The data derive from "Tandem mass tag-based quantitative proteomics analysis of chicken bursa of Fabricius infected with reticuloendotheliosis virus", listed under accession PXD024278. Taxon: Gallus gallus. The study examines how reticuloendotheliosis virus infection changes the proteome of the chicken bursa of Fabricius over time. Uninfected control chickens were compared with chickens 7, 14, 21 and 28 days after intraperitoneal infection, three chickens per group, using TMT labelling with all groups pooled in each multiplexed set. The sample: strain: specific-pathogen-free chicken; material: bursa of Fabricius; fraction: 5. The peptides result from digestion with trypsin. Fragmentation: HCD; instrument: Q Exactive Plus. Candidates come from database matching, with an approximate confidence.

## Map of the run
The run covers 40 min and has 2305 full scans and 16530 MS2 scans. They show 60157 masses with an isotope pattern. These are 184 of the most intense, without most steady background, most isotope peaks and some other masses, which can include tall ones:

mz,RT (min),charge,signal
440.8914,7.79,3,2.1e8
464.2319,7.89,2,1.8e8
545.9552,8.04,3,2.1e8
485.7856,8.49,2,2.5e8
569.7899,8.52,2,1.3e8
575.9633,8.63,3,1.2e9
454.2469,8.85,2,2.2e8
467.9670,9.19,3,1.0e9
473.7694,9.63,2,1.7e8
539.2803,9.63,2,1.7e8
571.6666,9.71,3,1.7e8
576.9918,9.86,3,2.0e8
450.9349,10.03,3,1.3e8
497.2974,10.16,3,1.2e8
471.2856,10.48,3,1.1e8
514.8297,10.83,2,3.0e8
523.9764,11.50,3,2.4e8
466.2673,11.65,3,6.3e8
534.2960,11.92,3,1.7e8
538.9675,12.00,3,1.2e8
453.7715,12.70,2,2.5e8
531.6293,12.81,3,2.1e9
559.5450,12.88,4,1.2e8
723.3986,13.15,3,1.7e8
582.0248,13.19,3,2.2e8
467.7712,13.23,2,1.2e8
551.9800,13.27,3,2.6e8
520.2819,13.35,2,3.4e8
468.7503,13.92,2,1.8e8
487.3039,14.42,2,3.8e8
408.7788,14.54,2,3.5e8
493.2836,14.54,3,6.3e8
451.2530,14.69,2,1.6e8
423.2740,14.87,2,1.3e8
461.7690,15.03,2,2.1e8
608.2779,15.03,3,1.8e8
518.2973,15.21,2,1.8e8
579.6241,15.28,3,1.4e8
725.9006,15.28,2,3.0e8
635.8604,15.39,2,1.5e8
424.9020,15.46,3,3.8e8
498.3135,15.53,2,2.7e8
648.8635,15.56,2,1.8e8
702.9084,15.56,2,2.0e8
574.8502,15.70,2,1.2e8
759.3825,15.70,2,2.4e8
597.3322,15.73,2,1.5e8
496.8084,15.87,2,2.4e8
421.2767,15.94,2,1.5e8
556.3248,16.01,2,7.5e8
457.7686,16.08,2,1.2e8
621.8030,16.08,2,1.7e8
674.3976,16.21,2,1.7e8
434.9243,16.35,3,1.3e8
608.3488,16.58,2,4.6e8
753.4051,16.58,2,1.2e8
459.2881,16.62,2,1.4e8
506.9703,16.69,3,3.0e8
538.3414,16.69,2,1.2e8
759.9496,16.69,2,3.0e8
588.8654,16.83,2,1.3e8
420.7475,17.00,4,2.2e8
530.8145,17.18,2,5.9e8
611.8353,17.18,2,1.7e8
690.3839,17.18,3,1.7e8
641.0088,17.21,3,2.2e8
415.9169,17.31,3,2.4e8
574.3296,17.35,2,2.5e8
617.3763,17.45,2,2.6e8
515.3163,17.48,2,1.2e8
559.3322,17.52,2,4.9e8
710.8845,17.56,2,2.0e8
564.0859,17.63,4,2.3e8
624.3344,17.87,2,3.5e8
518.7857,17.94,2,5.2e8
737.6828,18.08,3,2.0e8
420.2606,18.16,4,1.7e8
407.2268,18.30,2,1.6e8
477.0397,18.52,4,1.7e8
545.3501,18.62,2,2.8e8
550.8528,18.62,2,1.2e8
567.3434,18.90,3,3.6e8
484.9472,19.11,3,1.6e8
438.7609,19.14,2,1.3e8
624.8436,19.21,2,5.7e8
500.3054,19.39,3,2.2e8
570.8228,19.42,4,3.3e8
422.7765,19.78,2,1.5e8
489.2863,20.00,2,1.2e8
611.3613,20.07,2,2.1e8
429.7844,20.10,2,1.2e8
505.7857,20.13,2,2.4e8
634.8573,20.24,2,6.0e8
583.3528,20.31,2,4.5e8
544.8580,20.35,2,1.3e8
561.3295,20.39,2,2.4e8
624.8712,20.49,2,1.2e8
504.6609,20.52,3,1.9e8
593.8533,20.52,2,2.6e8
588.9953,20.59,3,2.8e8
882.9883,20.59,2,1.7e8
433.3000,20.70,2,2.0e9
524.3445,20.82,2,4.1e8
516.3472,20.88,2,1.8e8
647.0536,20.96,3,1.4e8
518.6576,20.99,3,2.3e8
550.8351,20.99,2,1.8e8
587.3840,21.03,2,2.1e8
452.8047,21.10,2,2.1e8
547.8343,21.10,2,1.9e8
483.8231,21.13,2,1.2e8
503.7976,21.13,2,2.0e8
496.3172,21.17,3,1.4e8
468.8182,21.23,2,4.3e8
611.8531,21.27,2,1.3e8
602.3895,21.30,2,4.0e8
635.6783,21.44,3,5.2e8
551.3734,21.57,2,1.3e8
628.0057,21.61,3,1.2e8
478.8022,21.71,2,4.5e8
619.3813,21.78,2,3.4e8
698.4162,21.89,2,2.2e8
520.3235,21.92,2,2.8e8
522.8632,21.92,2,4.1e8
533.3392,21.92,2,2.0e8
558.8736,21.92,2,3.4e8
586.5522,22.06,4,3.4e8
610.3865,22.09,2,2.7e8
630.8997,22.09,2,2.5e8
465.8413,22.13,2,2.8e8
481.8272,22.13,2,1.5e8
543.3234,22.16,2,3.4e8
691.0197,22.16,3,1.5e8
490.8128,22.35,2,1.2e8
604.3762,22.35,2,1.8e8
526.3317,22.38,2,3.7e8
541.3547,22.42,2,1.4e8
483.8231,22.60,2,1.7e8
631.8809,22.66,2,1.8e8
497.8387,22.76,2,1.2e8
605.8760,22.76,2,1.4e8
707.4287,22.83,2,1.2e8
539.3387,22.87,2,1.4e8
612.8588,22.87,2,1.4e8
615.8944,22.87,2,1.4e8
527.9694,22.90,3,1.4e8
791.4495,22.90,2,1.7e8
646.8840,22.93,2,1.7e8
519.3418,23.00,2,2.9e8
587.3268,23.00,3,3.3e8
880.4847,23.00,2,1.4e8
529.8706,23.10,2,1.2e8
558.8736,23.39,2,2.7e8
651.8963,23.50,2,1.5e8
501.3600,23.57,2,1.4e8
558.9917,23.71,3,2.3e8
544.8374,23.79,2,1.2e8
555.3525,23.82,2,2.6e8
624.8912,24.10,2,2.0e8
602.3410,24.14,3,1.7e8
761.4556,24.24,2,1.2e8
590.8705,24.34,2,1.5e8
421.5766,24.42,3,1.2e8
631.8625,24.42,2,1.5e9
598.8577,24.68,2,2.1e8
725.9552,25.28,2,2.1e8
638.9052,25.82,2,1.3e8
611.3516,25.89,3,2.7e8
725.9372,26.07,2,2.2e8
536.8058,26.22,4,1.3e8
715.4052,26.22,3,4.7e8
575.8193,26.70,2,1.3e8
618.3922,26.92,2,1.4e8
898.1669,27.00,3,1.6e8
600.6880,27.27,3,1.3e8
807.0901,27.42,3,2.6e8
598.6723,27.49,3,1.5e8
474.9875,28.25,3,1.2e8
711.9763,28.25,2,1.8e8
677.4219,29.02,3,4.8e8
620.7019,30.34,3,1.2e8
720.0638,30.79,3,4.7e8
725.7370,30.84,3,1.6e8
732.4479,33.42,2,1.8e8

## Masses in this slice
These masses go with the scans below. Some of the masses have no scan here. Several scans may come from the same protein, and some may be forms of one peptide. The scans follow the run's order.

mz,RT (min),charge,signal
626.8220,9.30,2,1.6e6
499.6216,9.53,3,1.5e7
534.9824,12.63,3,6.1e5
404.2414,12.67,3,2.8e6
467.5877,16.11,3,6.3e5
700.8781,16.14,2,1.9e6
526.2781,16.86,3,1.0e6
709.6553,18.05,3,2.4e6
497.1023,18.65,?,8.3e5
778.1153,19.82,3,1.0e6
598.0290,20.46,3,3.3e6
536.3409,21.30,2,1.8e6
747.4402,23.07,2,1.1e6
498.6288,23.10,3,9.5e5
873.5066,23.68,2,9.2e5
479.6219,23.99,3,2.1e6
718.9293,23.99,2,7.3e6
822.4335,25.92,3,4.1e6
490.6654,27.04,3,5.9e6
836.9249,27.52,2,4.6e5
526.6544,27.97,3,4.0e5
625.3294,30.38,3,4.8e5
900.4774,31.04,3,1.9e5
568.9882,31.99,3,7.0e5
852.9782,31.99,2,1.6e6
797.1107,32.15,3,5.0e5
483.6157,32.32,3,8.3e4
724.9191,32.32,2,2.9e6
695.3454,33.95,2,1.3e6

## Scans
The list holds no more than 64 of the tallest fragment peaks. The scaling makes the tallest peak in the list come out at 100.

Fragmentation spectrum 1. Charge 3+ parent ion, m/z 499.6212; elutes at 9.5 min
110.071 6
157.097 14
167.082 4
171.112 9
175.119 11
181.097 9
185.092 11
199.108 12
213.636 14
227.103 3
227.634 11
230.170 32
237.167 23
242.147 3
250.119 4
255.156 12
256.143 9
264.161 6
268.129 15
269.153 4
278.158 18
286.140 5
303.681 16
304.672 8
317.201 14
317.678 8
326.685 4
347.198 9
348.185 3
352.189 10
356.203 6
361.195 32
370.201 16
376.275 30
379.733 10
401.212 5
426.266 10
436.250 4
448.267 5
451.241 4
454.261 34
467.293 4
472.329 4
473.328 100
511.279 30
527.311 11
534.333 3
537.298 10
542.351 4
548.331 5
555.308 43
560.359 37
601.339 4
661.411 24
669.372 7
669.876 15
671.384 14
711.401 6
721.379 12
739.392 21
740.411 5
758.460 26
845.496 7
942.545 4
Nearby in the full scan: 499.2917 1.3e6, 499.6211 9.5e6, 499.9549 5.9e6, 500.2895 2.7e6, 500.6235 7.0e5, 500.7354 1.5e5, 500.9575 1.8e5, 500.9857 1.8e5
Labelled peaks: 376.275 is y1, 473.328 is y2, 237.167 is y2²⁺, 560.359 is y3, 661.411 is y4, 758.460 is y5, 379.733 is y5²⁺, 845.496 is y6, 942.545 is y7, 317.201 is b1, 454.261 is b2, 227.634 is b2²⁺, 555.308 is b3, 278.158 is b3²⁺, 326.685 is b4²⁺, 739.392 is b5, 370.201 is b5²⁺, 542.351 is y3-H2O, 436.250 is b2-H2O, 537.298 is b3-H2O, 269.153 is b3-H2O²⁺, 317.678 is b4-H2O²⁺, 721.379 is b5-H2O, 361.195 is b5-H2O²⁺, 426.266 is a2, 527.311 is a3, 711.401 is a5, 157.097 is int PS-CO, 167.082 is int PS-H2O, 171.112 is int TP-CO, 181.097 is int TP-H2O, 185.092 is int PS, 199.108 is int TP, 268.129 is int TPS-H2O, 286.140 is int TPS, 110.071 is imm(H), 230.170 is intact tag
What it could be:
1. [TMT6plex]-SHTPSPTSPK[TMT6plex] 0.99
Protein: Adenylyl cyclase-associated protein (CAP2, A0A8V0YFL6)

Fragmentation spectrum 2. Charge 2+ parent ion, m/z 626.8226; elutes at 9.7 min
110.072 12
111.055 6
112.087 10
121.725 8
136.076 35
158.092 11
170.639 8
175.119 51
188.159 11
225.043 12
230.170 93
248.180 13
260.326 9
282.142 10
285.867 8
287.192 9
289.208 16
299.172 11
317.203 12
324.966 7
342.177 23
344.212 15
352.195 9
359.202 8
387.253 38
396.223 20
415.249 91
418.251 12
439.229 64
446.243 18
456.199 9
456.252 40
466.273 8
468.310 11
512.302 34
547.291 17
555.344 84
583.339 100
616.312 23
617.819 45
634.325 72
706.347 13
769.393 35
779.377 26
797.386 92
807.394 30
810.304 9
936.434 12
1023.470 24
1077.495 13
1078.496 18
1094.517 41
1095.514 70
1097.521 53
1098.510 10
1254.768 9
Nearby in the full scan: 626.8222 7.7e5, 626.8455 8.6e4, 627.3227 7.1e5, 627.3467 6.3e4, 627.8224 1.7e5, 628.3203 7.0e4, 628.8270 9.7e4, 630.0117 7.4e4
Labelled peaks: 175.119 is y1, 359.202 is y3, 456.252 is y4, 706.347 is y6, 807.394 is y7, 936.434 is y8, 317.203 is b1, 446.243 is b2, 547.291 is b3, 634.325 is b4, 797.386 is b5, 158.092 is y1-NH3, 342.177 is y3-NH3, 439.229 is y4-NH3, 616.312 is b4-H2O, 779.377 is b5-H2O, 289.208 is a1, 418.251 is a2, 769.393 is a5, 617.819 is parent-H2O²⁺, 282.142 is int PPS, 112.087 is imm(R-NH3), 136.076 is imm(Y), 230.170 is intact tag
What it could be:
1. [TMT6plex]-SETSYPPSR 0.99
Protein: Claudin (CLDN1, Q5ZMG2)

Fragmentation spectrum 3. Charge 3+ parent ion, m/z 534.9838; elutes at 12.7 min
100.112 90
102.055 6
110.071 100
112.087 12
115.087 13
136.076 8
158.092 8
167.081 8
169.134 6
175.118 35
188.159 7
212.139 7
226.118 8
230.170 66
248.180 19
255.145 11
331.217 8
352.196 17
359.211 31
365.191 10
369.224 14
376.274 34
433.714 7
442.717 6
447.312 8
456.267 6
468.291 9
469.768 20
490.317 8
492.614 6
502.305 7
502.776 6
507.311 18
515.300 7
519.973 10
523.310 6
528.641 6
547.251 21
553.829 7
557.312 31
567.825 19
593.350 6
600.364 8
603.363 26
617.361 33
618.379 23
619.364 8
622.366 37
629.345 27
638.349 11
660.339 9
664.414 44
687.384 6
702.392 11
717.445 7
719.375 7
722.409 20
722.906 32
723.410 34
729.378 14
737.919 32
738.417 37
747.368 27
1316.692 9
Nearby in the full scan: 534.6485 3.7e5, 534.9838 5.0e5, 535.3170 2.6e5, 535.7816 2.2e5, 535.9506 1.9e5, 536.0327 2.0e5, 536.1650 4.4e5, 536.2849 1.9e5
Labelled peaks: 175.118 is y1, 369.224 is y3, 468.291 is y4, 664.414 is y6, 523.310 is y9²⁺, 622.366 is y11²⁺, 359.211 is b1, 456.267 is b2, 557.312 is b3, 469.768 is b6²⁺, 567.825 is b8²⁺, 617.361 is b9²⁺, 158.092 is y1-NH3, 255.145 is y2-NH3, 352.196 is y3-NH3, 331.217 is a1, 528.641 is parent-H2O³⁺, 102.055 is imm(E), 112.087 is imm(R-NH3), 230.170 is intact tag
What it could be:
1. [TMT6plex]-EPTPQRPVVPPR with an M+1 precursor 0.99
Protein: SH3 and PX domain-containing protein 2B (SH3PXD2B, A0A8V0YHJ6)

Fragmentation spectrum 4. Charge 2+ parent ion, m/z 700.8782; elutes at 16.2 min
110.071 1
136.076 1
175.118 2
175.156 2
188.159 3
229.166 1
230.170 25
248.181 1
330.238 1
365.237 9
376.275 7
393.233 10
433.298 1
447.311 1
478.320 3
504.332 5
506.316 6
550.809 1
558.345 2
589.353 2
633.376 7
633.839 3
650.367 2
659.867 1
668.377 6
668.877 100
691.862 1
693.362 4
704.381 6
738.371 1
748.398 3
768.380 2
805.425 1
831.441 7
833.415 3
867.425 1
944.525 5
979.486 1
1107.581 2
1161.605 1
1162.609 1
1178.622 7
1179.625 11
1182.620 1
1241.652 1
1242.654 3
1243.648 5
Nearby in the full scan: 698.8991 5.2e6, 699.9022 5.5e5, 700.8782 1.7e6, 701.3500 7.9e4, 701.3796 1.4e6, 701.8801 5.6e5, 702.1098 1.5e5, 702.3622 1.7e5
Labelled peaks: 376.275 is y1, 447.311 is y2, 504.332 is y3, 633.376 is y4, 748.398 is y5, 393.233 is b1, 506.316 is b2, 768.380 is b4, 831.441 is y6-CH4SO, 944.525 is y7-CH4SO, 589.353 is b3-CH4SO, 704.381 is b4-CH4SO, 365.237 is a1, 478.320 is a2, 668.877 is parent-CH4SO²⁺, 136.076 is imm(Y), 230.170 is intact tag
What it could be:
1. [TMT6plex]-YLM[Oxidation]DEGAK[TMT6plex] 0.99
Protein: UDP-glucose 6-dehydrogenase (UGDH, Q5F3T9)

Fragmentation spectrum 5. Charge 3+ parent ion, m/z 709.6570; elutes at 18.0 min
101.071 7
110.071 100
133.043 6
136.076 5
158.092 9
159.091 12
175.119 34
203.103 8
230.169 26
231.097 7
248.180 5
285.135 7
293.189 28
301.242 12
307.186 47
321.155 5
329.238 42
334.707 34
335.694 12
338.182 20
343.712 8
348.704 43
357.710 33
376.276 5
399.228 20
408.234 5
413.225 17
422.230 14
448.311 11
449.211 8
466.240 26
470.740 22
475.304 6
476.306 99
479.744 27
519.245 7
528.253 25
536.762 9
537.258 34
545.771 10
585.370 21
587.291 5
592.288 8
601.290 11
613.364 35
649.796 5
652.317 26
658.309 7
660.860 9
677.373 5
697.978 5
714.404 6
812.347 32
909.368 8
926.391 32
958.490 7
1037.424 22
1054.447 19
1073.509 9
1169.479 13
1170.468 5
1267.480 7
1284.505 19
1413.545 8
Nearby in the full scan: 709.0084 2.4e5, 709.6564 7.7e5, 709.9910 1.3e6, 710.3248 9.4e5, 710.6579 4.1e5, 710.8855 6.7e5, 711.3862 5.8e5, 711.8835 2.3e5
Labelled peaks: 175.119 is y1, 338.182 is y2, 466.240 is y3, 652.317 is y4, 812.347 is y5, 926.391 is y6, 1054.447 is y7, 1169.479 is y8, 1284.505 is y9, 1413.545 is y10, 329.238 is b1, 476.306 is b2, 613.364 is b3, 307.186 is b3²⁺, 357.710 is b4²⁺, 422.230 is b5²⁺, 479.744 is b6²⁺, 1073.509 is b7, 537.258 is b7²⁺, 601.290 is b8²⁺, 658.309 is b9²⁺, 158.092 is y1-NH3, 321.155 is y2-NH3, 449.211 is y3-NH3, 909.368 is y6-NH3, 1037.424 is y7-NH3, 1267.480 is y9-NH3, 348.704 is b4-H2O²⁺, 413.225 is b5-H2O²⁺, 470.740 is b6-H2O²⁺, 528.253 is b7-H2O²⁺, 649.796 is b9-NH3²⁺, 301.242 is a1, 448.311 is a2, 585.370 is a3, 203.103 is int TE-CO, 231.097 is int TE, 285.135 is int FH, 101.071 is imm(Q), 110.071 is imm(H), 133.043 is imm(C(cam)), 136.076 is imm(Y), 159.091 is imm(W), 230.169 is intact tag
What it could be:
1. [TMT6plex]-VFHTEDDQNC[Carbamidomethyl]WQYR 0.99
Protein: Zinc finger CCCH-type containing 7A (ZC3H7A, A0A8V0ZLR8)

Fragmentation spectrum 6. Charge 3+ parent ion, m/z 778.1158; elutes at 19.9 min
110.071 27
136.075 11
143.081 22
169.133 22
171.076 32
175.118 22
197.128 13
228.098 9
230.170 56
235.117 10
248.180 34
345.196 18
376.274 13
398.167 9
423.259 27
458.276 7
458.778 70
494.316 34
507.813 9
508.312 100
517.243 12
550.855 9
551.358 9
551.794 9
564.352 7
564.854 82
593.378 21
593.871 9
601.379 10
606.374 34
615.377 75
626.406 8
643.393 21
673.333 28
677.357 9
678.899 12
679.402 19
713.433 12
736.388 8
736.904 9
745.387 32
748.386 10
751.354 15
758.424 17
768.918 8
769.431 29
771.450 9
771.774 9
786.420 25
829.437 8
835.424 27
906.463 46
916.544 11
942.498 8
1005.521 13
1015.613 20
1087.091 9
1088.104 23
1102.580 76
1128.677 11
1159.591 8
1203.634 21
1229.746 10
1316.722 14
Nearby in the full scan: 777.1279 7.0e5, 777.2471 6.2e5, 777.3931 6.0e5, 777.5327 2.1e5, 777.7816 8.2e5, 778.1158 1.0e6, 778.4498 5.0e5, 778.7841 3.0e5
Labelled peaks: 175.118 is y1, 677.357 is y6, 748.386 is y7, 835.424 is y8, 906.463 is y9, 1005.521 is y10, 1102.580 is y11, 551.794 is y11²⁺, 1203.634 is y12, 1316.722 is y13, 423.259 is b3²⁺, 916.544 is b4, 458.778 is b4²⁺, 1015.613 is b5, 508.312 is b5²⁺, 564.854 is b6²⁺, 1229.746 is b7, 615.377 is b7²⁺, 713.433 is b9²⁺, 606.374 is b7-H2O²⁺, 771.774 is parent-H2O³⁺, 169.133 is int PV-CO, 197.128 is int PV, 230.170 is intact tag
What it could be:
1. [TMT6plex]-EK[TMT6plex]EAVITPVASATQSVSR with an M+1 precursor 0.99
Protein: RB transcriptional corepressor like 1 (RBL1, A0A8V0ZZS3)

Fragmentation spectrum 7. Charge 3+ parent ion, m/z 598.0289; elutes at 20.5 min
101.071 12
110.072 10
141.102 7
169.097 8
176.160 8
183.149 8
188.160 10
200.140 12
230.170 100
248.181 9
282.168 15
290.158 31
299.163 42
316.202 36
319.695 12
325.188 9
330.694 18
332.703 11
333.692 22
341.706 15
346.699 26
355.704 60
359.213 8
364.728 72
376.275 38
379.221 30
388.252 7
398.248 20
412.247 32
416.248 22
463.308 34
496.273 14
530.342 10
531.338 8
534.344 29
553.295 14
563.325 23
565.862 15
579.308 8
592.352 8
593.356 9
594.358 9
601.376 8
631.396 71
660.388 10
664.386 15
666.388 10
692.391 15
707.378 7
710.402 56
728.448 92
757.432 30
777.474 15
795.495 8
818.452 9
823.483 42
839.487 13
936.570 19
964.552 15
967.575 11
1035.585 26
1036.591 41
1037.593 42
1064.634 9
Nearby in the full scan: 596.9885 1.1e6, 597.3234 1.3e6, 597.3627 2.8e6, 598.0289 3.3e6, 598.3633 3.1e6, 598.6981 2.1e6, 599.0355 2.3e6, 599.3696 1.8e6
Labelled peaks: 376.275 is y1, 463.308 is y2, 534.344 is y3, 631.396 is y4, 316.202 is y4²⁺, 728.448 is y5, 364.728 is y5²⁺, 359.213 is b1, 496.273 is b2, 299.163 is b3²⁺, 710.402 is b4, 355.704 is b4²⁺, 823.483 is b5, 412.247 is b5²⁺, 936.570 is b6, 1064.634 is b7, 839.487 is y6-NH3, 579.308 is b3-H2O, 290.158 is b3-H2O²⁺, 692.391 is b4-H2O, 346.699 is b4-H2O²⁺, 795.495 is a5, 592.352 is parent-NH3³⁺, 141.102 is int PA-CO, 169.097 is int PA, 101.071 is imm(Q), 110.072 is imm(H), 230.170 is intact tag
What it could be:
1. [TMT6plex]-EHTLILQPPASK[TMT6plex] 0.99
Protein: Endoplasmic reticulum transmembrane helix translocase (ATP13A1, A0A8V0XGA8)

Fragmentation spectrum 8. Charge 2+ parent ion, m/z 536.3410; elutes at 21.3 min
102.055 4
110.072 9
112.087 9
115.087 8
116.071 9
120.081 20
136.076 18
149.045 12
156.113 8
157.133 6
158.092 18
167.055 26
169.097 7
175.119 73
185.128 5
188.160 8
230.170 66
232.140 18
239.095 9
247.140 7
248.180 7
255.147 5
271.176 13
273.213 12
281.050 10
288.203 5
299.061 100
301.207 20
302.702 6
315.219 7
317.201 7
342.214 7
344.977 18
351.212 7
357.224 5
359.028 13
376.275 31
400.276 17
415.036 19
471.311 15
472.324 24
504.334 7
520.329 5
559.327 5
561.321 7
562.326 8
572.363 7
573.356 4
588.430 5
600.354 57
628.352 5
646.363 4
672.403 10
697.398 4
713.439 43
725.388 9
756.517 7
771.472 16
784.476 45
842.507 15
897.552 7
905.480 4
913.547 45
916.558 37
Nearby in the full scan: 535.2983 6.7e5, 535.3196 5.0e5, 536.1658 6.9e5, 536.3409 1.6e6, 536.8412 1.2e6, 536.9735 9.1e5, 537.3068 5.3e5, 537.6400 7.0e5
Labelled peaks: 175.119 is y1, 472.324 is y4, 672.403 is y6, 771.472 is y7, 301.207 is b1, 400.276 is b2, 471.311 is b3, 600.354 is b4, 713.439 is b5, 897.552 is b7, 158.092 is y1-NH3, 342.214 is y3-NH3, 273.213 is a1, 572.363 is a4, 102.055 is imm(E), 112.087 is imm(R-NH3), 230.170 is intact tag
What it could be:
1. [TMT6plex]-AVAELLAR 0.50
2. [TMT6plex]-AVAELALR 0.35
The order of two neighbouring residues is in doubt.
Protein: 3-ketoacyl-[acyl-carrier-protein] reductase beta subunit (CBR4, A0A8V0XZX3), if the peptide is right

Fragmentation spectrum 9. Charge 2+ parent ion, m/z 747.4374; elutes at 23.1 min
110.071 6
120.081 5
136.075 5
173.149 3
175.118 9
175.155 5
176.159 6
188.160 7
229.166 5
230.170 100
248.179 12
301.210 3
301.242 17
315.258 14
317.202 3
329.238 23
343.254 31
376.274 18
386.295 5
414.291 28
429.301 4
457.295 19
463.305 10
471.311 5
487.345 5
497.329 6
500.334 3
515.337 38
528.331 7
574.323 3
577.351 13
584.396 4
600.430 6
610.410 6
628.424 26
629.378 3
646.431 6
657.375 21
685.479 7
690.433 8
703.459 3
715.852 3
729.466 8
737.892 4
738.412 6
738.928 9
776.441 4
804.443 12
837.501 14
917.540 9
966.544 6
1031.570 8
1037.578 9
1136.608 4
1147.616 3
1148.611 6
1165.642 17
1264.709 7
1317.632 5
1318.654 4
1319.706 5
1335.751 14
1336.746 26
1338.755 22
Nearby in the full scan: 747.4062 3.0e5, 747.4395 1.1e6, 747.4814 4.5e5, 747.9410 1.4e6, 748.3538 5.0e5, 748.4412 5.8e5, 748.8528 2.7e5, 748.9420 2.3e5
Labelled peaks: 376.274 is y1, 463.305 is y2, 577.351 is y3, 690.433 is y4, 837.501 is y5, 966.544 is y6, 1037.578 is y7, 1165.642 is y8, 329.238 is b1, 457.295 is b2, 528.331 is b3, 657.375 is b4, 804.443 is b5, 1031.570 is b7, 1147.616 is y8-H2O, 1148.611 is y8-NH3, 574.323 is y8-H2O²⁺, 301.242 is a1, 429.301 is a2, 500.334 is a3, 629.378 is a4, 738.928 is parent-NH3²⁺, 120.081 is imm(F), 230.170 is intact tag
What it could be:
1. [TMT6plex]-VQAEFLNSK[TMT6plex] 0.99
Protein: CD109 antigen (CD109, A0A8V0X5U5)

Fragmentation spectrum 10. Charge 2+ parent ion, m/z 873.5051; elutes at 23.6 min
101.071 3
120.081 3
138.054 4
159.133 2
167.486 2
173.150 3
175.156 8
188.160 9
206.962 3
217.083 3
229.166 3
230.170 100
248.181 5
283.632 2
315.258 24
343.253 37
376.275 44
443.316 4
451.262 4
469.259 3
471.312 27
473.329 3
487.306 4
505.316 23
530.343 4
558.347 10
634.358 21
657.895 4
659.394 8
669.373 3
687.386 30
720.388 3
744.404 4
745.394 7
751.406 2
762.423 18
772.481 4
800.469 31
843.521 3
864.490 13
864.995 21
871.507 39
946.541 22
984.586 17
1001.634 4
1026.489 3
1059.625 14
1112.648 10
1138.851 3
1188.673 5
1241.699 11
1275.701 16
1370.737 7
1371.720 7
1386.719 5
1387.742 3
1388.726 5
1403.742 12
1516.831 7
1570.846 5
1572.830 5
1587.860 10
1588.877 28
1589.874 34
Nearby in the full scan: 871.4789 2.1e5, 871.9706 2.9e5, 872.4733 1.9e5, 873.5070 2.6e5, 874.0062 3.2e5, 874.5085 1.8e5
Labelled peaks: 376.275 is y1, 505.316 is y2, 634.358 is y3, 762.423 is y4, 946.541 is y6, 1059.625 is y7, 1188.673 is y8, 1275.701 is y9, 1403.742 is y10, 343.253 is b1, 471.312 is b2, 558.347 is b3, 687.386 is b4, 800.469 is b5, 871.507 is b6, 984.586 is b7, 1112.648 is b8, 1241.699 is b9, 1370.737 is b10, 487.306 is y2-H2O, 744.404 is y4-H2O, 745.394 is y4-NH3, 1386.719 is y10-NH3, 669.373 is b4-H2O, 315.258 is a1, 443.316 is a2, 530.343 is a3, 659.394 is a4, 772.481 is a5, 864.490 is parent-H2O²⁺, 864.995 is parent-NH3²⁺, 217.083 is int SE, 101.071 is imm(Q), 230.170 is intact tag
What it could be:
1. [TMT6plex]-LQSELALQEEK[TMT6plex] 0.99
Protein: Adaptor related protein complex 1 associated regulatory protein (AP1AR, A0A8V0XBT2)

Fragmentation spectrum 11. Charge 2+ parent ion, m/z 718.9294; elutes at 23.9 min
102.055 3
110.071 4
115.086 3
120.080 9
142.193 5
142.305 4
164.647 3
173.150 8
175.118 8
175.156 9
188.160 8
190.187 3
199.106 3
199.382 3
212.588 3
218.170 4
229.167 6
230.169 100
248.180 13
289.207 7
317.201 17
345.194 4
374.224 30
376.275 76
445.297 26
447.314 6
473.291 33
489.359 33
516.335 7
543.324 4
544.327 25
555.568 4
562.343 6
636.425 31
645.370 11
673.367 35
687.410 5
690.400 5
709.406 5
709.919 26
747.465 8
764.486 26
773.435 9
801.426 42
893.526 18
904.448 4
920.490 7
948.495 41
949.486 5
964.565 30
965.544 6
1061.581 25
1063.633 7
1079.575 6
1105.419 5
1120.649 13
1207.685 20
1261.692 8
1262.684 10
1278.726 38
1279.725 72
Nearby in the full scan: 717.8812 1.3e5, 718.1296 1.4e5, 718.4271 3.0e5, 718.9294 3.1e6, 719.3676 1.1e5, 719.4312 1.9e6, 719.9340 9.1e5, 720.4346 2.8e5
Labelled peaks: 376.275 is y1, 489.359 is y2, 636.425 is y3, 764.486 is y4, 893.526 is y5, 964.565 is y6, 1063.633 is y7, 1120.649 is y8, 317.201 is b1, 374.224 is b2, 473.291 is b3, 544.327 is b4, 673.367 is b5, 801.426 is b6, 948.495 is b7, 1061.581 is b8, 747.465 is y4-NH3, 289.207 is a1, 445.297 is a3, 516.335 is a4, 773.435 is a6, 709.919 is parent-H2O²⁺, 102.055 is imm(E), 120.080 is imm(F), 230.169 is intact tag
What it could be:
1. [TMT6plex]-SGVAEQFLK[TMT6plex] 0.99
Protein: sphinganine-1-phosphate aldolase (SGPL1, A0A8V0ZCP9)

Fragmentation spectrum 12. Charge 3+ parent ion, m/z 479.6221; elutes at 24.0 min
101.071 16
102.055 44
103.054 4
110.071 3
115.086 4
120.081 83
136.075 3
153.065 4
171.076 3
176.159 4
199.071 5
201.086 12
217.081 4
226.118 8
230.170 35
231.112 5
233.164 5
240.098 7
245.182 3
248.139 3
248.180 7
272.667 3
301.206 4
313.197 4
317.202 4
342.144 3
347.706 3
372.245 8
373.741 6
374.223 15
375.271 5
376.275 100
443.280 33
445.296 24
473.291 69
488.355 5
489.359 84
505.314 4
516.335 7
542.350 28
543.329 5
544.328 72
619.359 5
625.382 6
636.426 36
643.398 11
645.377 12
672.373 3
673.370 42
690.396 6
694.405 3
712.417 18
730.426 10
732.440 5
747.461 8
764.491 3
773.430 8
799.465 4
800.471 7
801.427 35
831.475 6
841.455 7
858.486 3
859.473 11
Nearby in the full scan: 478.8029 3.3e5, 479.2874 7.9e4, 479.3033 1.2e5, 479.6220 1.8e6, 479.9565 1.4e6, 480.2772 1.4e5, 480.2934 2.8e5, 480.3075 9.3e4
The same neutral mass as scan 11, at another charge and at about the same time. Recurring here: scan 11's b3, b4, b5, b6, y1, y2, y3 and y4.
Labelled peaks: 376.275 is y1, 489.359 is y2, 245.182 is y2²⁺, 636.426 is y3, 764.491 is y4, 317.202 is b1, 374.223 is b2, 473.291 is b3, 544.328 is b4, 673.370 is b5, 801.427 is b6, 747.461 is y4-NH3, 445.296 is a3, 516.335 is a4, 645.377 is a5, 773.430 is a6, 201.086 is int AE, 101.071 is imm(Q), 102.055 is imm(E), 120.081 is imm(F), 230.170 is intact tag
What it could be:
1. [TMT6plex]-SGVAEQFLK[TMT6plex] 0.99
Protein: sphinganine-1-phosphate aldolase (SGPL1, A0A8V0ZCP9)

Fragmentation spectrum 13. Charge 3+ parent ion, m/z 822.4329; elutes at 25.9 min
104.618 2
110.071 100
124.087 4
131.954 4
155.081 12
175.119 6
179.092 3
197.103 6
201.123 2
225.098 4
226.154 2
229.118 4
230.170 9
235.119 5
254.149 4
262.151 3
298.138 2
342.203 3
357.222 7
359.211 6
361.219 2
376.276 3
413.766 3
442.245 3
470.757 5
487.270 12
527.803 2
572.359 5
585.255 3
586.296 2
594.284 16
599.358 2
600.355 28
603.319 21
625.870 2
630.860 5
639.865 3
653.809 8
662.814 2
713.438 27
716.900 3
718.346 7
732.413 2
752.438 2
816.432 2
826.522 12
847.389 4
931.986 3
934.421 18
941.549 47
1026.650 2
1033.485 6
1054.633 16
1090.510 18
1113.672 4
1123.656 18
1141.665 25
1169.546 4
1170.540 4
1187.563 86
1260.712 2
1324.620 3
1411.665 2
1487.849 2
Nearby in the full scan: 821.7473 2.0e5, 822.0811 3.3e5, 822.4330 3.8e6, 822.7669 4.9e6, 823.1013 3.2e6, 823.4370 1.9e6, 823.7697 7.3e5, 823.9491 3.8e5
Labelled peaks: 175.119 is y1, 262.151 is y2, 361.219 is y3, 603.319 is y5, 718.346 is y6, 847.389 is y7, 934.421 is y8, 1033.485 is y9, 1090.510 is y10, 1187.563 is y11, 594.284 is y11²⁺, 1324.620 is y12, 662.814 is y12²⁺, 1411.665 is y13, 359.211 is b1, 487.270 is b2, 600.355 is b3, 713.438 is b4, 826.522 is b5, 941.549 is b6, 1054.633 is b7, 1141.665 is b8, 639.865 is b9²⁺, 716.900 is b11²⁺, 931.986 is b15²⁺, 586.296 is y5-NH3, 1169.546 is y11-H2O, 1170.540 is y11-NH3, 653.809 is y12-H2O²⁺, 1123.656 is b8-H2O, 1260.712 is b9-H2O, 630.860 is b9-H2O²⁺, 572.359 is a3, 1113.672 is a8, 816.432 is parent-H2O³⁺, 155.081 is int PG, 197.103 is int SH-CO, 201.123 is int LS, 225.098 is int SH, 229.118 is int LD, 235.119 is int HP, 254.149 is int PGV, 342.203 is int ILD, 110.071 is imm(H), 230.170 is intact tag
What it could be:
1. [TMT6plex]-EQIILDLSHPGVSEDNQVSR 0.99
Protein: UDP-glucose 6-dehydrogenase (UGDH, Q5F3T9)

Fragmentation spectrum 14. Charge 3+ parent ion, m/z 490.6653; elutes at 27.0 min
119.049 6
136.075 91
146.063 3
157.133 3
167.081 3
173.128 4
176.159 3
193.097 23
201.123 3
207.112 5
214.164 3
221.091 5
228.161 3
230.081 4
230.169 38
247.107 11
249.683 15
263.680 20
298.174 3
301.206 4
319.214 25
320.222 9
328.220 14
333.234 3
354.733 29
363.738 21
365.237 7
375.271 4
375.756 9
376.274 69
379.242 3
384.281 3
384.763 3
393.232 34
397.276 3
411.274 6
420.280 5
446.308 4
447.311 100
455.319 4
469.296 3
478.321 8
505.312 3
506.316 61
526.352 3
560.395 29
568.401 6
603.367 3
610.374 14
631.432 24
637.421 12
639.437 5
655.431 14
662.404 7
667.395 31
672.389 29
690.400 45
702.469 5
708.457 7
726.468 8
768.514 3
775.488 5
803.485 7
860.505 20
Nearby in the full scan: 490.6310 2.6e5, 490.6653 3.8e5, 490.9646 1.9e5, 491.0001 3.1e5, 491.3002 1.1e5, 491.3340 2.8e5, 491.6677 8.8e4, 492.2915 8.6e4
Labelled peaks: -
What it could be: unassigned
A peptide near this m/z would explain some peaks: [TMT6plex]-YLPSLGYAK[TMT6plex], charge 3, m/z 490.63; its peaks: 376.274 is y1, 447.311 is y2, 506.316 is b2, 603.367 is b3, 610.374 is y3, 667.395 is y4, 690.400 is b4, 803.485 is b5, 860.505 is b6

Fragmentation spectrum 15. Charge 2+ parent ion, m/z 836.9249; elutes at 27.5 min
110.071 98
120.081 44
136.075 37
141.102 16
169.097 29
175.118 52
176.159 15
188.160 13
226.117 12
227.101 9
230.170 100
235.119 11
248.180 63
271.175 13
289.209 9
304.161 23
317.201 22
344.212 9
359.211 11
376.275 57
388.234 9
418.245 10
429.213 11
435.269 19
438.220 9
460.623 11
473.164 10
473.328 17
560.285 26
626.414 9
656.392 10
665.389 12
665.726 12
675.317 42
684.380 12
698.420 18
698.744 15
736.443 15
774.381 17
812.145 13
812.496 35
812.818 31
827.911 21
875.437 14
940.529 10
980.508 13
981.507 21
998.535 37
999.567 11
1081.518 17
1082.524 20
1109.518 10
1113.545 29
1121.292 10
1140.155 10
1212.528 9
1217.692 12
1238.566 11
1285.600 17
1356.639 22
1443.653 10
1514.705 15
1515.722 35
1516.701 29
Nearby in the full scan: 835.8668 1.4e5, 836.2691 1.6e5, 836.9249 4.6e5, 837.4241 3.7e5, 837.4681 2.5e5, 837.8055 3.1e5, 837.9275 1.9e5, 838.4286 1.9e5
Labelled peaks: 175.118 is y1, 435.269 is y3, 998.535 is y8, 1113.545 is y9, 1285.600 is y11, 1356.639 is y12, 317.201 is b1, 388.234 is b2, 560.285 is b4, 675.317 is b5, 774.381 is b6, 875.437 is b7, 1109.518 is b9, 1238.566 is b10, 271.175 is y2-NH3, 418.245 is y3-NH3, 980.508 is y8-H2O, 981.507 is y8-NH3, 289.209 is a1, 827.911 is parent-H2O²⁺, 120.081 is imm(F), 230.170 is intact tag
What it could be:
1. [TMT6plex]-SAGDDVTFSEFIR 0.99
Protein: Carbohydrate sulfotransferase (CHST14, A0A8V0ZTL5)

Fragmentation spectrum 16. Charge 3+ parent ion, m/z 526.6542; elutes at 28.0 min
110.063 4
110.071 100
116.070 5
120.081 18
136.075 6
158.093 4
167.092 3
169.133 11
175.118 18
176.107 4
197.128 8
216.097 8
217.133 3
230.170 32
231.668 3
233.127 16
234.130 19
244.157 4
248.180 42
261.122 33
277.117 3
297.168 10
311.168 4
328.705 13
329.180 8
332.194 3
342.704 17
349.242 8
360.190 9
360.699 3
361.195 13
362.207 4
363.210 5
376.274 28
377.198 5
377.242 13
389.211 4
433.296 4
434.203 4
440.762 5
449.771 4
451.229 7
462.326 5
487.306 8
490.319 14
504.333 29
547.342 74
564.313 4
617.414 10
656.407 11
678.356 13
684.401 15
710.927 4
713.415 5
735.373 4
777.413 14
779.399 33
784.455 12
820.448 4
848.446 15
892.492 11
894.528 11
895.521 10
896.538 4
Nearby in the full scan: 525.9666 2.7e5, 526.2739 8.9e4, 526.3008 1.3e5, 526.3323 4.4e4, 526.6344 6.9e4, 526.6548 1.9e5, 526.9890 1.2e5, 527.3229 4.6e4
Labelled peaks: 376.274 is y1, 504.333 is y2, 617.414 is y3, 777.413 is b5, 848.446 is b6, 487.306 is y2-NH3, 244.157 is y2-NH3²⁺, 713.415 is b5-CH4SO, 784.455 is b6-CH4SO, 120.081 is imm(F), 230.170 is intact tag
What it could be:
1. [TMT6plex]-M[Oxidation]PFVGAIIQK[TMT6plex] 0.99
Protein: sphinganine-1-phosphate aldolase (SGPL1, A0A8V0ZCP9)

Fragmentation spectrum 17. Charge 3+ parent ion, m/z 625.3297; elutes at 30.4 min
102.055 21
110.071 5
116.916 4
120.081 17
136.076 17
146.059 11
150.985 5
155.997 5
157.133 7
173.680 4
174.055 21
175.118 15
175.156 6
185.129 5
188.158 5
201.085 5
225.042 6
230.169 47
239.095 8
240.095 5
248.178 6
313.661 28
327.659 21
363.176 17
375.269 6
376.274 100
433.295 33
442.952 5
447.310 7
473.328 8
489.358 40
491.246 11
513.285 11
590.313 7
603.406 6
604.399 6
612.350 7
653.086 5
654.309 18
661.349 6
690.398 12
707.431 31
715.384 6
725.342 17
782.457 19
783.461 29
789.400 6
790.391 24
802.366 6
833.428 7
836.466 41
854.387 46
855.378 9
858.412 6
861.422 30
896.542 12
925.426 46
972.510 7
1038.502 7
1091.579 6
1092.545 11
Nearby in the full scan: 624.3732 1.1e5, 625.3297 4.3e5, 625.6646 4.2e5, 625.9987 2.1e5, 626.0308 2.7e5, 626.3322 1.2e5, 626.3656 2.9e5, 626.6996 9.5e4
Labelled peaks: -
What it could be: unknown

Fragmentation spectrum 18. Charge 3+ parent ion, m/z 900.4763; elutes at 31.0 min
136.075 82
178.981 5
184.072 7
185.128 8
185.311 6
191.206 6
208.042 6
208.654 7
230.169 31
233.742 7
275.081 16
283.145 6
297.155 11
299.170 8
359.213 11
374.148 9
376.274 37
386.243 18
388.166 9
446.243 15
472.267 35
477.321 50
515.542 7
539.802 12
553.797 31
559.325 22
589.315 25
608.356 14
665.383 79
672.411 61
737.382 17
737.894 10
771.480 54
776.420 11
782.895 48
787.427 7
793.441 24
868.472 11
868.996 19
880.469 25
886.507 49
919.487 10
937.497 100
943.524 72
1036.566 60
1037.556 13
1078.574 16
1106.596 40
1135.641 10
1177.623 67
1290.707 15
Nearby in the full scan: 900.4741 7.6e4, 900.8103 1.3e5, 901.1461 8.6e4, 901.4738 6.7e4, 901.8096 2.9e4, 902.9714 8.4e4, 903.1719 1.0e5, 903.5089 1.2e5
Labelled peaks: 376.274 is y1, 477.321 is y2, 608.356 is y3, 665.383 is y4, 793.441 is y5, 880.469 is y6, 937.497 is y7, 1036.566 is y8, 1135.641 is y9, 359.213 is b1, 446.243 is b2, 559.325 is b3, 672.411 is b4, 771.480 is b5, 886.507 is b6, 943.524 is b7, 1106.596 is b8, 1177.623 is b9, 1290.707 is b10, 776.420 is y5-NH3, 919.487 is y7-H2O, 185.128 is int AL, 275.081 is int NC[Carbamidomethyl], 299.170 is int ALN, 374.148 is int NC[Carbamidomethyl]V, 388.166 is int LNC[Carbamidomethyl], 136.075 is imm(Y), 230.169 is intact tag
What it could be:
1. [TMT6plex]-ESILVN[Deamidated]GYALNC[Carbamidomethyl]VVGSQGMTK[TMT6plex] 0.99
Protein: T-complex protein 1 subunit alpha (TCP1, Q5ZMG9)

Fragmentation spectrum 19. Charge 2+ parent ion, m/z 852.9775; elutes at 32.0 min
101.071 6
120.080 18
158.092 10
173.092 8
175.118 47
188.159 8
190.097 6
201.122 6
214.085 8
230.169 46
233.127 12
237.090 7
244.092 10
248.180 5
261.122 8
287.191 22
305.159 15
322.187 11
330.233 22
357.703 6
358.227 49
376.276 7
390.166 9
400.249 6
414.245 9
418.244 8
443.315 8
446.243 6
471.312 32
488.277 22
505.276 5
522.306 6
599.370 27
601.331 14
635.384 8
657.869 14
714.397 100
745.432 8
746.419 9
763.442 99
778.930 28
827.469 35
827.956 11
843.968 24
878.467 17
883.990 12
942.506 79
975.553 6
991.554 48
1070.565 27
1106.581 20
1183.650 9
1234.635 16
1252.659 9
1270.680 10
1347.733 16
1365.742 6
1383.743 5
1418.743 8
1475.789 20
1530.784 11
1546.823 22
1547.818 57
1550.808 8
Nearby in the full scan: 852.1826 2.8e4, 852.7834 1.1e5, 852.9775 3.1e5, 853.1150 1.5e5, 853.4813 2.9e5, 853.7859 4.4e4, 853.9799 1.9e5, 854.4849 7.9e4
Labelled peaks: 175.118 is y1, 322.187 is y2, 522.306 is y4, 635.384 is y5, 763.442 is y6, 878.467 is y7, 991.554 is y8, 1106.581 is y9, 1234.635 is y10, 1347.733 is y11, 287.191 is b1, 358.227 is b2, 471.312 is b3, 599.370 is b4, 714.397 is b5, 942.506 is b7, 1070.565 is b8, 1183.650 is b9, 1270.680 is b10, 158.092 is y1-NH3, 305.159 is y2-NH3, 418.244 is y3-NH3, 505.276 is y4-NH3, 745.432 is y6-H2O, 746.419 is y6-NH3, 1252.659 is b10-H2O, 1365.742 is b11-H2O, 330.233 is a2, 443.315 is a3, 843.968 is parent-H2O²⁺, 201.122 is int LS, 244.092 is int QD, 101.071 is imm(Q), 120.080 is imm(F), 230.169 is intact tag
What it could be:
1. [TMT6plex]-GALQDIDQLSLFR 0.99
Protein: 2-hydroxyacyl-CoA lyase 2 (ILVBL, A0A8V0X9N1)

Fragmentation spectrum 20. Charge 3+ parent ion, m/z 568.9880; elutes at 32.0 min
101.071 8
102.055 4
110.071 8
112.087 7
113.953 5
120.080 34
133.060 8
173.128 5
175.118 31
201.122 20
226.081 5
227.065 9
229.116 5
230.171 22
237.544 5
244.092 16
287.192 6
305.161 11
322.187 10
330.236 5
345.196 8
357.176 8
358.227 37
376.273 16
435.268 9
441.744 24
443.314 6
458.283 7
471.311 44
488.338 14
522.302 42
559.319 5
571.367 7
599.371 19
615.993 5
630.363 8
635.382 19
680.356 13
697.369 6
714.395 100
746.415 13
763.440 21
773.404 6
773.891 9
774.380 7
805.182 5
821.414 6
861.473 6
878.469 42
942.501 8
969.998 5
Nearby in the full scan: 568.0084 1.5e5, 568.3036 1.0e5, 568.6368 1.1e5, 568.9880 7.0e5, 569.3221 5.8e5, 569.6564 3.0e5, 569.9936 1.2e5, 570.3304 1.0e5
Same neutral mass as scan 19, in a different charge state and at about the same time. The peaks in common include that scan's b5, b7, y1, y2, y4, y5, y6 and y7.
Labelled peaks: 175.118 is y1, 322.187 is y2, 435.268 is y3, 522.302 is y4, 635.382 is y5, 763.440 is y6, 878.469 is y7, 287.192 is b1, 358.227 is b2, 471.311 is b3, 599.371 is b4, 714.395 is b5, 942.501 is b7, 305.161 is y2-NH3, 746.415 is y6-NH3, 697.369 is b5-NH3, 330.236 is a2, 443.314 is a3, 173.128 is int LS-CO, 201.122 is int LS, 229.116 is int DI, 244.092 is int QD, 357.176 is int LQD, 101.071 is imm(Q), 112.087 is imm(R-NH3), 120.080 is imm(F), 230.171 is intact tag
What it could be:
1. [TMT6plex]-GALQDIDQLSLFR 0.99
Protein: 2-hydroxyacyl-CoA lyase 2 (ILVBL, A0A8V0X9N1)

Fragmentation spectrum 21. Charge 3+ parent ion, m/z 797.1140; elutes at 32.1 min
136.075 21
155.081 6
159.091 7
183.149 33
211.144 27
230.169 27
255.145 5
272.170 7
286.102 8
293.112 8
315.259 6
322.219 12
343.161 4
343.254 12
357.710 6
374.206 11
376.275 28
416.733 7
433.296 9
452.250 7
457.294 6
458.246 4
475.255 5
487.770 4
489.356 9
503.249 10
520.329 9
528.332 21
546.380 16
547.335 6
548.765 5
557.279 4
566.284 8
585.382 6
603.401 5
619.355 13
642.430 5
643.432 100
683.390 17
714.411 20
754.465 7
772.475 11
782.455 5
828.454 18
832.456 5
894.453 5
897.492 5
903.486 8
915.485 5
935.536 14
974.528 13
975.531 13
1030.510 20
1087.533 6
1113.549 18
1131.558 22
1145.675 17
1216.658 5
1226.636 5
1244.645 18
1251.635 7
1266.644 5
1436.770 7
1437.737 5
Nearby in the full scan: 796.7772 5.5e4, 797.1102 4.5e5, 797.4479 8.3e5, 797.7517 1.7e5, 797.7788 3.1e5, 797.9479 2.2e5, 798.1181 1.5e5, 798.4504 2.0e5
Labelled peaks: 376.275 is y1, 489.356 is y2, 546.380 is y3, 643.432 is y4, 322.219 is y4²⁺, 772.475 is y5, 935.536 is y6, 1145.675 is y8, 343.254 is b1, 457.294 is b2, 528.332 is b3, 714.411 is b4, 828.454 is b5, 915.485 is b6, 1030.510 is b7, 1131.558 is b8, 1244.645 is b9, 754.465 is y5-H2O, 1113.549 is b8-H2O, 1226.636 is b9-H2O, 1436.770 is b11-H2O, 315.259 is a1, 155.081 is int PG, 183.149 is int LP-CO, 211.144 is int LP, 293.112 is int YE, 374.206 is int PIY, 503.249 is int PIYE, 136.075 is imm(Y), 159.091 is imm(W), 230.169 is intact tag
What it could be:
1. [TMT6plex]-INAWNSDTLPIYEPGLK[TMT6plex] 0.99
Protein: UDP-glucose 6-dehydrogenase (UGDH, Q5F3T9)

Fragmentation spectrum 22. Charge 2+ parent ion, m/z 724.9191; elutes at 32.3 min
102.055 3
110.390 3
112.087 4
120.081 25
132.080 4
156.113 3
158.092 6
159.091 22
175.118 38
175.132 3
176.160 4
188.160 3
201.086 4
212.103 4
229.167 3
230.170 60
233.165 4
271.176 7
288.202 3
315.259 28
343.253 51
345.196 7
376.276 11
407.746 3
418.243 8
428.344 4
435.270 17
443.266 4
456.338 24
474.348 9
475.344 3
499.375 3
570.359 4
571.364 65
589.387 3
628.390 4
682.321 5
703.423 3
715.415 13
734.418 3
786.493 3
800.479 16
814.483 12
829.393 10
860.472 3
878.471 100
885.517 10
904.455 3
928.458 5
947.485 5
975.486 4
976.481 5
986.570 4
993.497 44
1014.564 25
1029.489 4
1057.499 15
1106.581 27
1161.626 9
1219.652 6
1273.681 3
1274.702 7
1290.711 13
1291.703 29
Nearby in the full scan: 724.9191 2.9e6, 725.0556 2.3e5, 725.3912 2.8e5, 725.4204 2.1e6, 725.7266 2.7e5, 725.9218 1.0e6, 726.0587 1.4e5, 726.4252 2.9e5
Labelled peaks: 175.118 is y1, 288.202 is y2, 435.270 is y3, 734.418 is y6, 878.471 is y8, 993.497 is y9, 1106.581 is y10, 343.253 is b1, 456.338 is b2, 571.364 is b3, 628.390 is b4, 715.415 is b5, 814.483 is b6, 885.517 is b7, 1014.564 is b8, 1161.626 is b9, 158.092 is y1-NH3, 271.176 is y2-NH3, 418.243 is y3-NH3, 975.486 is y9-H2O, 315.259 is a1, 428.344 is a2, 786.493 is a6, 986.570 is a8, 201.086 is int AE, 102.055 is imm(E), 112.087 is imm(R-NH3), 120.081 is imm(F), 230.170 is intact tag
What it could be:
1. [TMT6plex]-LLN[Deamidated]GSVAEFLR 0.99
Protein: Adenylyl cyclase-associated protein (CAP2, A0A8V0YFL6)

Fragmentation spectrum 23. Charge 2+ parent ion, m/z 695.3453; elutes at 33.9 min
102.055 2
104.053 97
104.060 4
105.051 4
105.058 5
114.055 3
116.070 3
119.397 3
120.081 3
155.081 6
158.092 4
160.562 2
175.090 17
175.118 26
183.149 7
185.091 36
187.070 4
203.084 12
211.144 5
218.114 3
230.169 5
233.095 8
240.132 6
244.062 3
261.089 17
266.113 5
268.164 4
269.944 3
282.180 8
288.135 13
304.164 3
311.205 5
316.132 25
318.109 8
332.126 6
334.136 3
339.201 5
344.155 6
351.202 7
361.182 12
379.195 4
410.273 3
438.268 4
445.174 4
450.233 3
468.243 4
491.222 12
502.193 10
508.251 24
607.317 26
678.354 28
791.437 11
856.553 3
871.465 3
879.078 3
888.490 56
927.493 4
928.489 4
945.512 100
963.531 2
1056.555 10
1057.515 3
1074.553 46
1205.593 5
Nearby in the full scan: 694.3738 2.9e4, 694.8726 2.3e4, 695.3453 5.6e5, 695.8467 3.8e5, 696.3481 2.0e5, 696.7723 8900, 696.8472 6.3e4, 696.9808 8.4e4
Labelled peaks: 175.118 is y1, 304.164 is y2, 361.182 is y3, 508.251 is y4, 607.317 is y5, 678.354 is y6, 791.437 is y7, 888.490 is y8, 945.512 is y9, 1074.553 is y10, 1205.593 is y11, 114.055 is b1, 185.091 is b2, 316.132 is b3, 445.174 is b4, 502.193 is b5, 158.092 is y1-NH3, 344.155 is y3-NH3, 491.222 is y4-NH3, 871.465 is y8-NH3, 927.493 is y9-H2O, 928.489 is y9-NH3, 288.135 is a3, 155.081 is int GP, 175.090 is int AM-CO, 183.149 is int PL-CO, 187.070 is int EG, 203.084 is int AM, 211.144 is int PL, 233.095 is int ME-CO, 261.089 is int ME, 268.164 is int GPL, 282.180 is int PLA, 318.109 is int MEG, 332.126 is int AME, 334.136 is int FGE, 339.201 is int GPLA, 102.055 is imm(E), 104.053 is imm(M), 120.081 is imm(F), 105.058 is imm(M) M+1
What it could be:
1. [Acetyl]-AAMEGPLAVFGER 0.99
Protein: T-complex protein 1 subunit alpha (TCP1, Q5ZMG9)

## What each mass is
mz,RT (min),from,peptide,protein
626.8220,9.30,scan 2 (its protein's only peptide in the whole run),[TMT6plex]-SETSYPPSR,CLDN1 (rests on one peptide)
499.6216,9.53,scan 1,[TMT6plex]-SHTPSPTSPK[TMT6plex],CAP2
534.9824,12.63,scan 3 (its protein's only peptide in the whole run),[TMT6plex]-EPTPQRPVVPPR with an M+1 precursor,SH3PXD2B (rests on one peptide)
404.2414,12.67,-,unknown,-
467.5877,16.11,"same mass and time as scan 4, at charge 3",[TMT6plex]-YLM[Oxidation]DEGAK[TMT6plex],UGDH
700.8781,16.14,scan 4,[TMT6plex]-YLM[Oxidation]DEGAK[TMT6plex],UGDH
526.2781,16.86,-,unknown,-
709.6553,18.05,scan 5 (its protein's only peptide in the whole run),[TMT6plex]-VFHTEDDQNC[Carbamidomethyl]WQYR,ZC3H7A (rests on one peptide)
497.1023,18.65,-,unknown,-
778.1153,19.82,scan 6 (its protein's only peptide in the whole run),[TMT6plex]-EK[TMT6plex]EAVITPVASATQSVSR with an M+1 precursor,RBL1 (rests on one peptide)
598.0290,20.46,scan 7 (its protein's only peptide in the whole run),[TMT6plex]-EHTLILQPPASK[TMT6plex],ATP13A1 (rests on one peptide)
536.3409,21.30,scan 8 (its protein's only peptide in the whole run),[TMT6plex]-AVAELLAR (only a guess),"CBR4, if the peptide is right (rests on one peptide)"
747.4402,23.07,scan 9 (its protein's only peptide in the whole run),[TMT6plex]-VQAEFLNSK[TMT6plex],CD109 (rests on one peptide)
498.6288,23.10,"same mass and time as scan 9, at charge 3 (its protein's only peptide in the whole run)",[TMT6plex]-VQAEFLNSK[TMT6plex],CD109 (rests on one peptide)
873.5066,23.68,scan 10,[TMT6plex]-LQSELALQEEK[TMT6plex],AP1AR
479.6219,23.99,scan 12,[TMT6plex]-SGVAEQFLK[TMT6plex],SGPL1
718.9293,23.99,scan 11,[TMT6plex]-SGVAEQFLK[TMT6plex],SGPL1
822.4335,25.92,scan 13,[TMT6plex]-EQIILDLSHPGVSEDNQVSR,UGDH
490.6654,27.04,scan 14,unknown,-
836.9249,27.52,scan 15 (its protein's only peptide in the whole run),[TMT6plex]-SAGDDVTFSEFIR,CHST14 (rests on one peptide)
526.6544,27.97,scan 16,[TMT6plex]-M[Oxidation]PFVGAIIQK[TMT6plex],SGPL1
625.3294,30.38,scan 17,unknown,-
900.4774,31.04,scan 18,[TMT6plex]-ESILVN[Deamidated]GYALNC[Carbamidomethyl]VVGSQGMTK[TMT6plex],TCP1
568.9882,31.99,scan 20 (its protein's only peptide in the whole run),[TMT6plex]-GALQDIDQLSLFR,ILVBL (rests on one peptide)
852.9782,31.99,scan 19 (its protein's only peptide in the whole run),[TMT6plex]-GALQDIDQLSLFR,ILVBL (rests on one peptide)
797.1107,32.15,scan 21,[TMT6plex]-INAWNSDTLPIYEPGLK[TMT6plex],UGDH
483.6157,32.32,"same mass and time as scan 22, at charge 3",[TMT6plex]-LLN[Deamidated]GSVAEFLR,CAP2
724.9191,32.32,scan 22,[TMT6plex]-LLN[Deamidated]GSVAEFLR,CAP2
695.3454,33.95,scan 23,[Acetyl]-AAMEGPLAVFGER,TCP1

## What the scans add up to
- Scans 1 and 22: 2 peptides of Adenylyl cyclase-associated protein (CAP2, A0A8V0YFL6). These scans cover residues 96-106 and 351-360 of its 523 residues.
- Scans 4, 13 and 21: 3 peptides of UDP-glucose 6-dehydrogenase (UGDH, Q5F3T9). These scans cover residues 42-58, 356-363 and 374-393 of its 494 residues.
- Scans 11, 12 and 16: 2 peptides of sphinganine-1-phosphate aldolase (SGPL1, A0A8V0ZCP9). These scans cover residues 108-117 and 522-530 of its 596 residues.
- Scans 18 and 23: 2 peptides of T-complex protein 1 subunit alpha (TCP1, Q5ZMG9). These scans cover residues 2-14 and 210-230 of its 558 residues.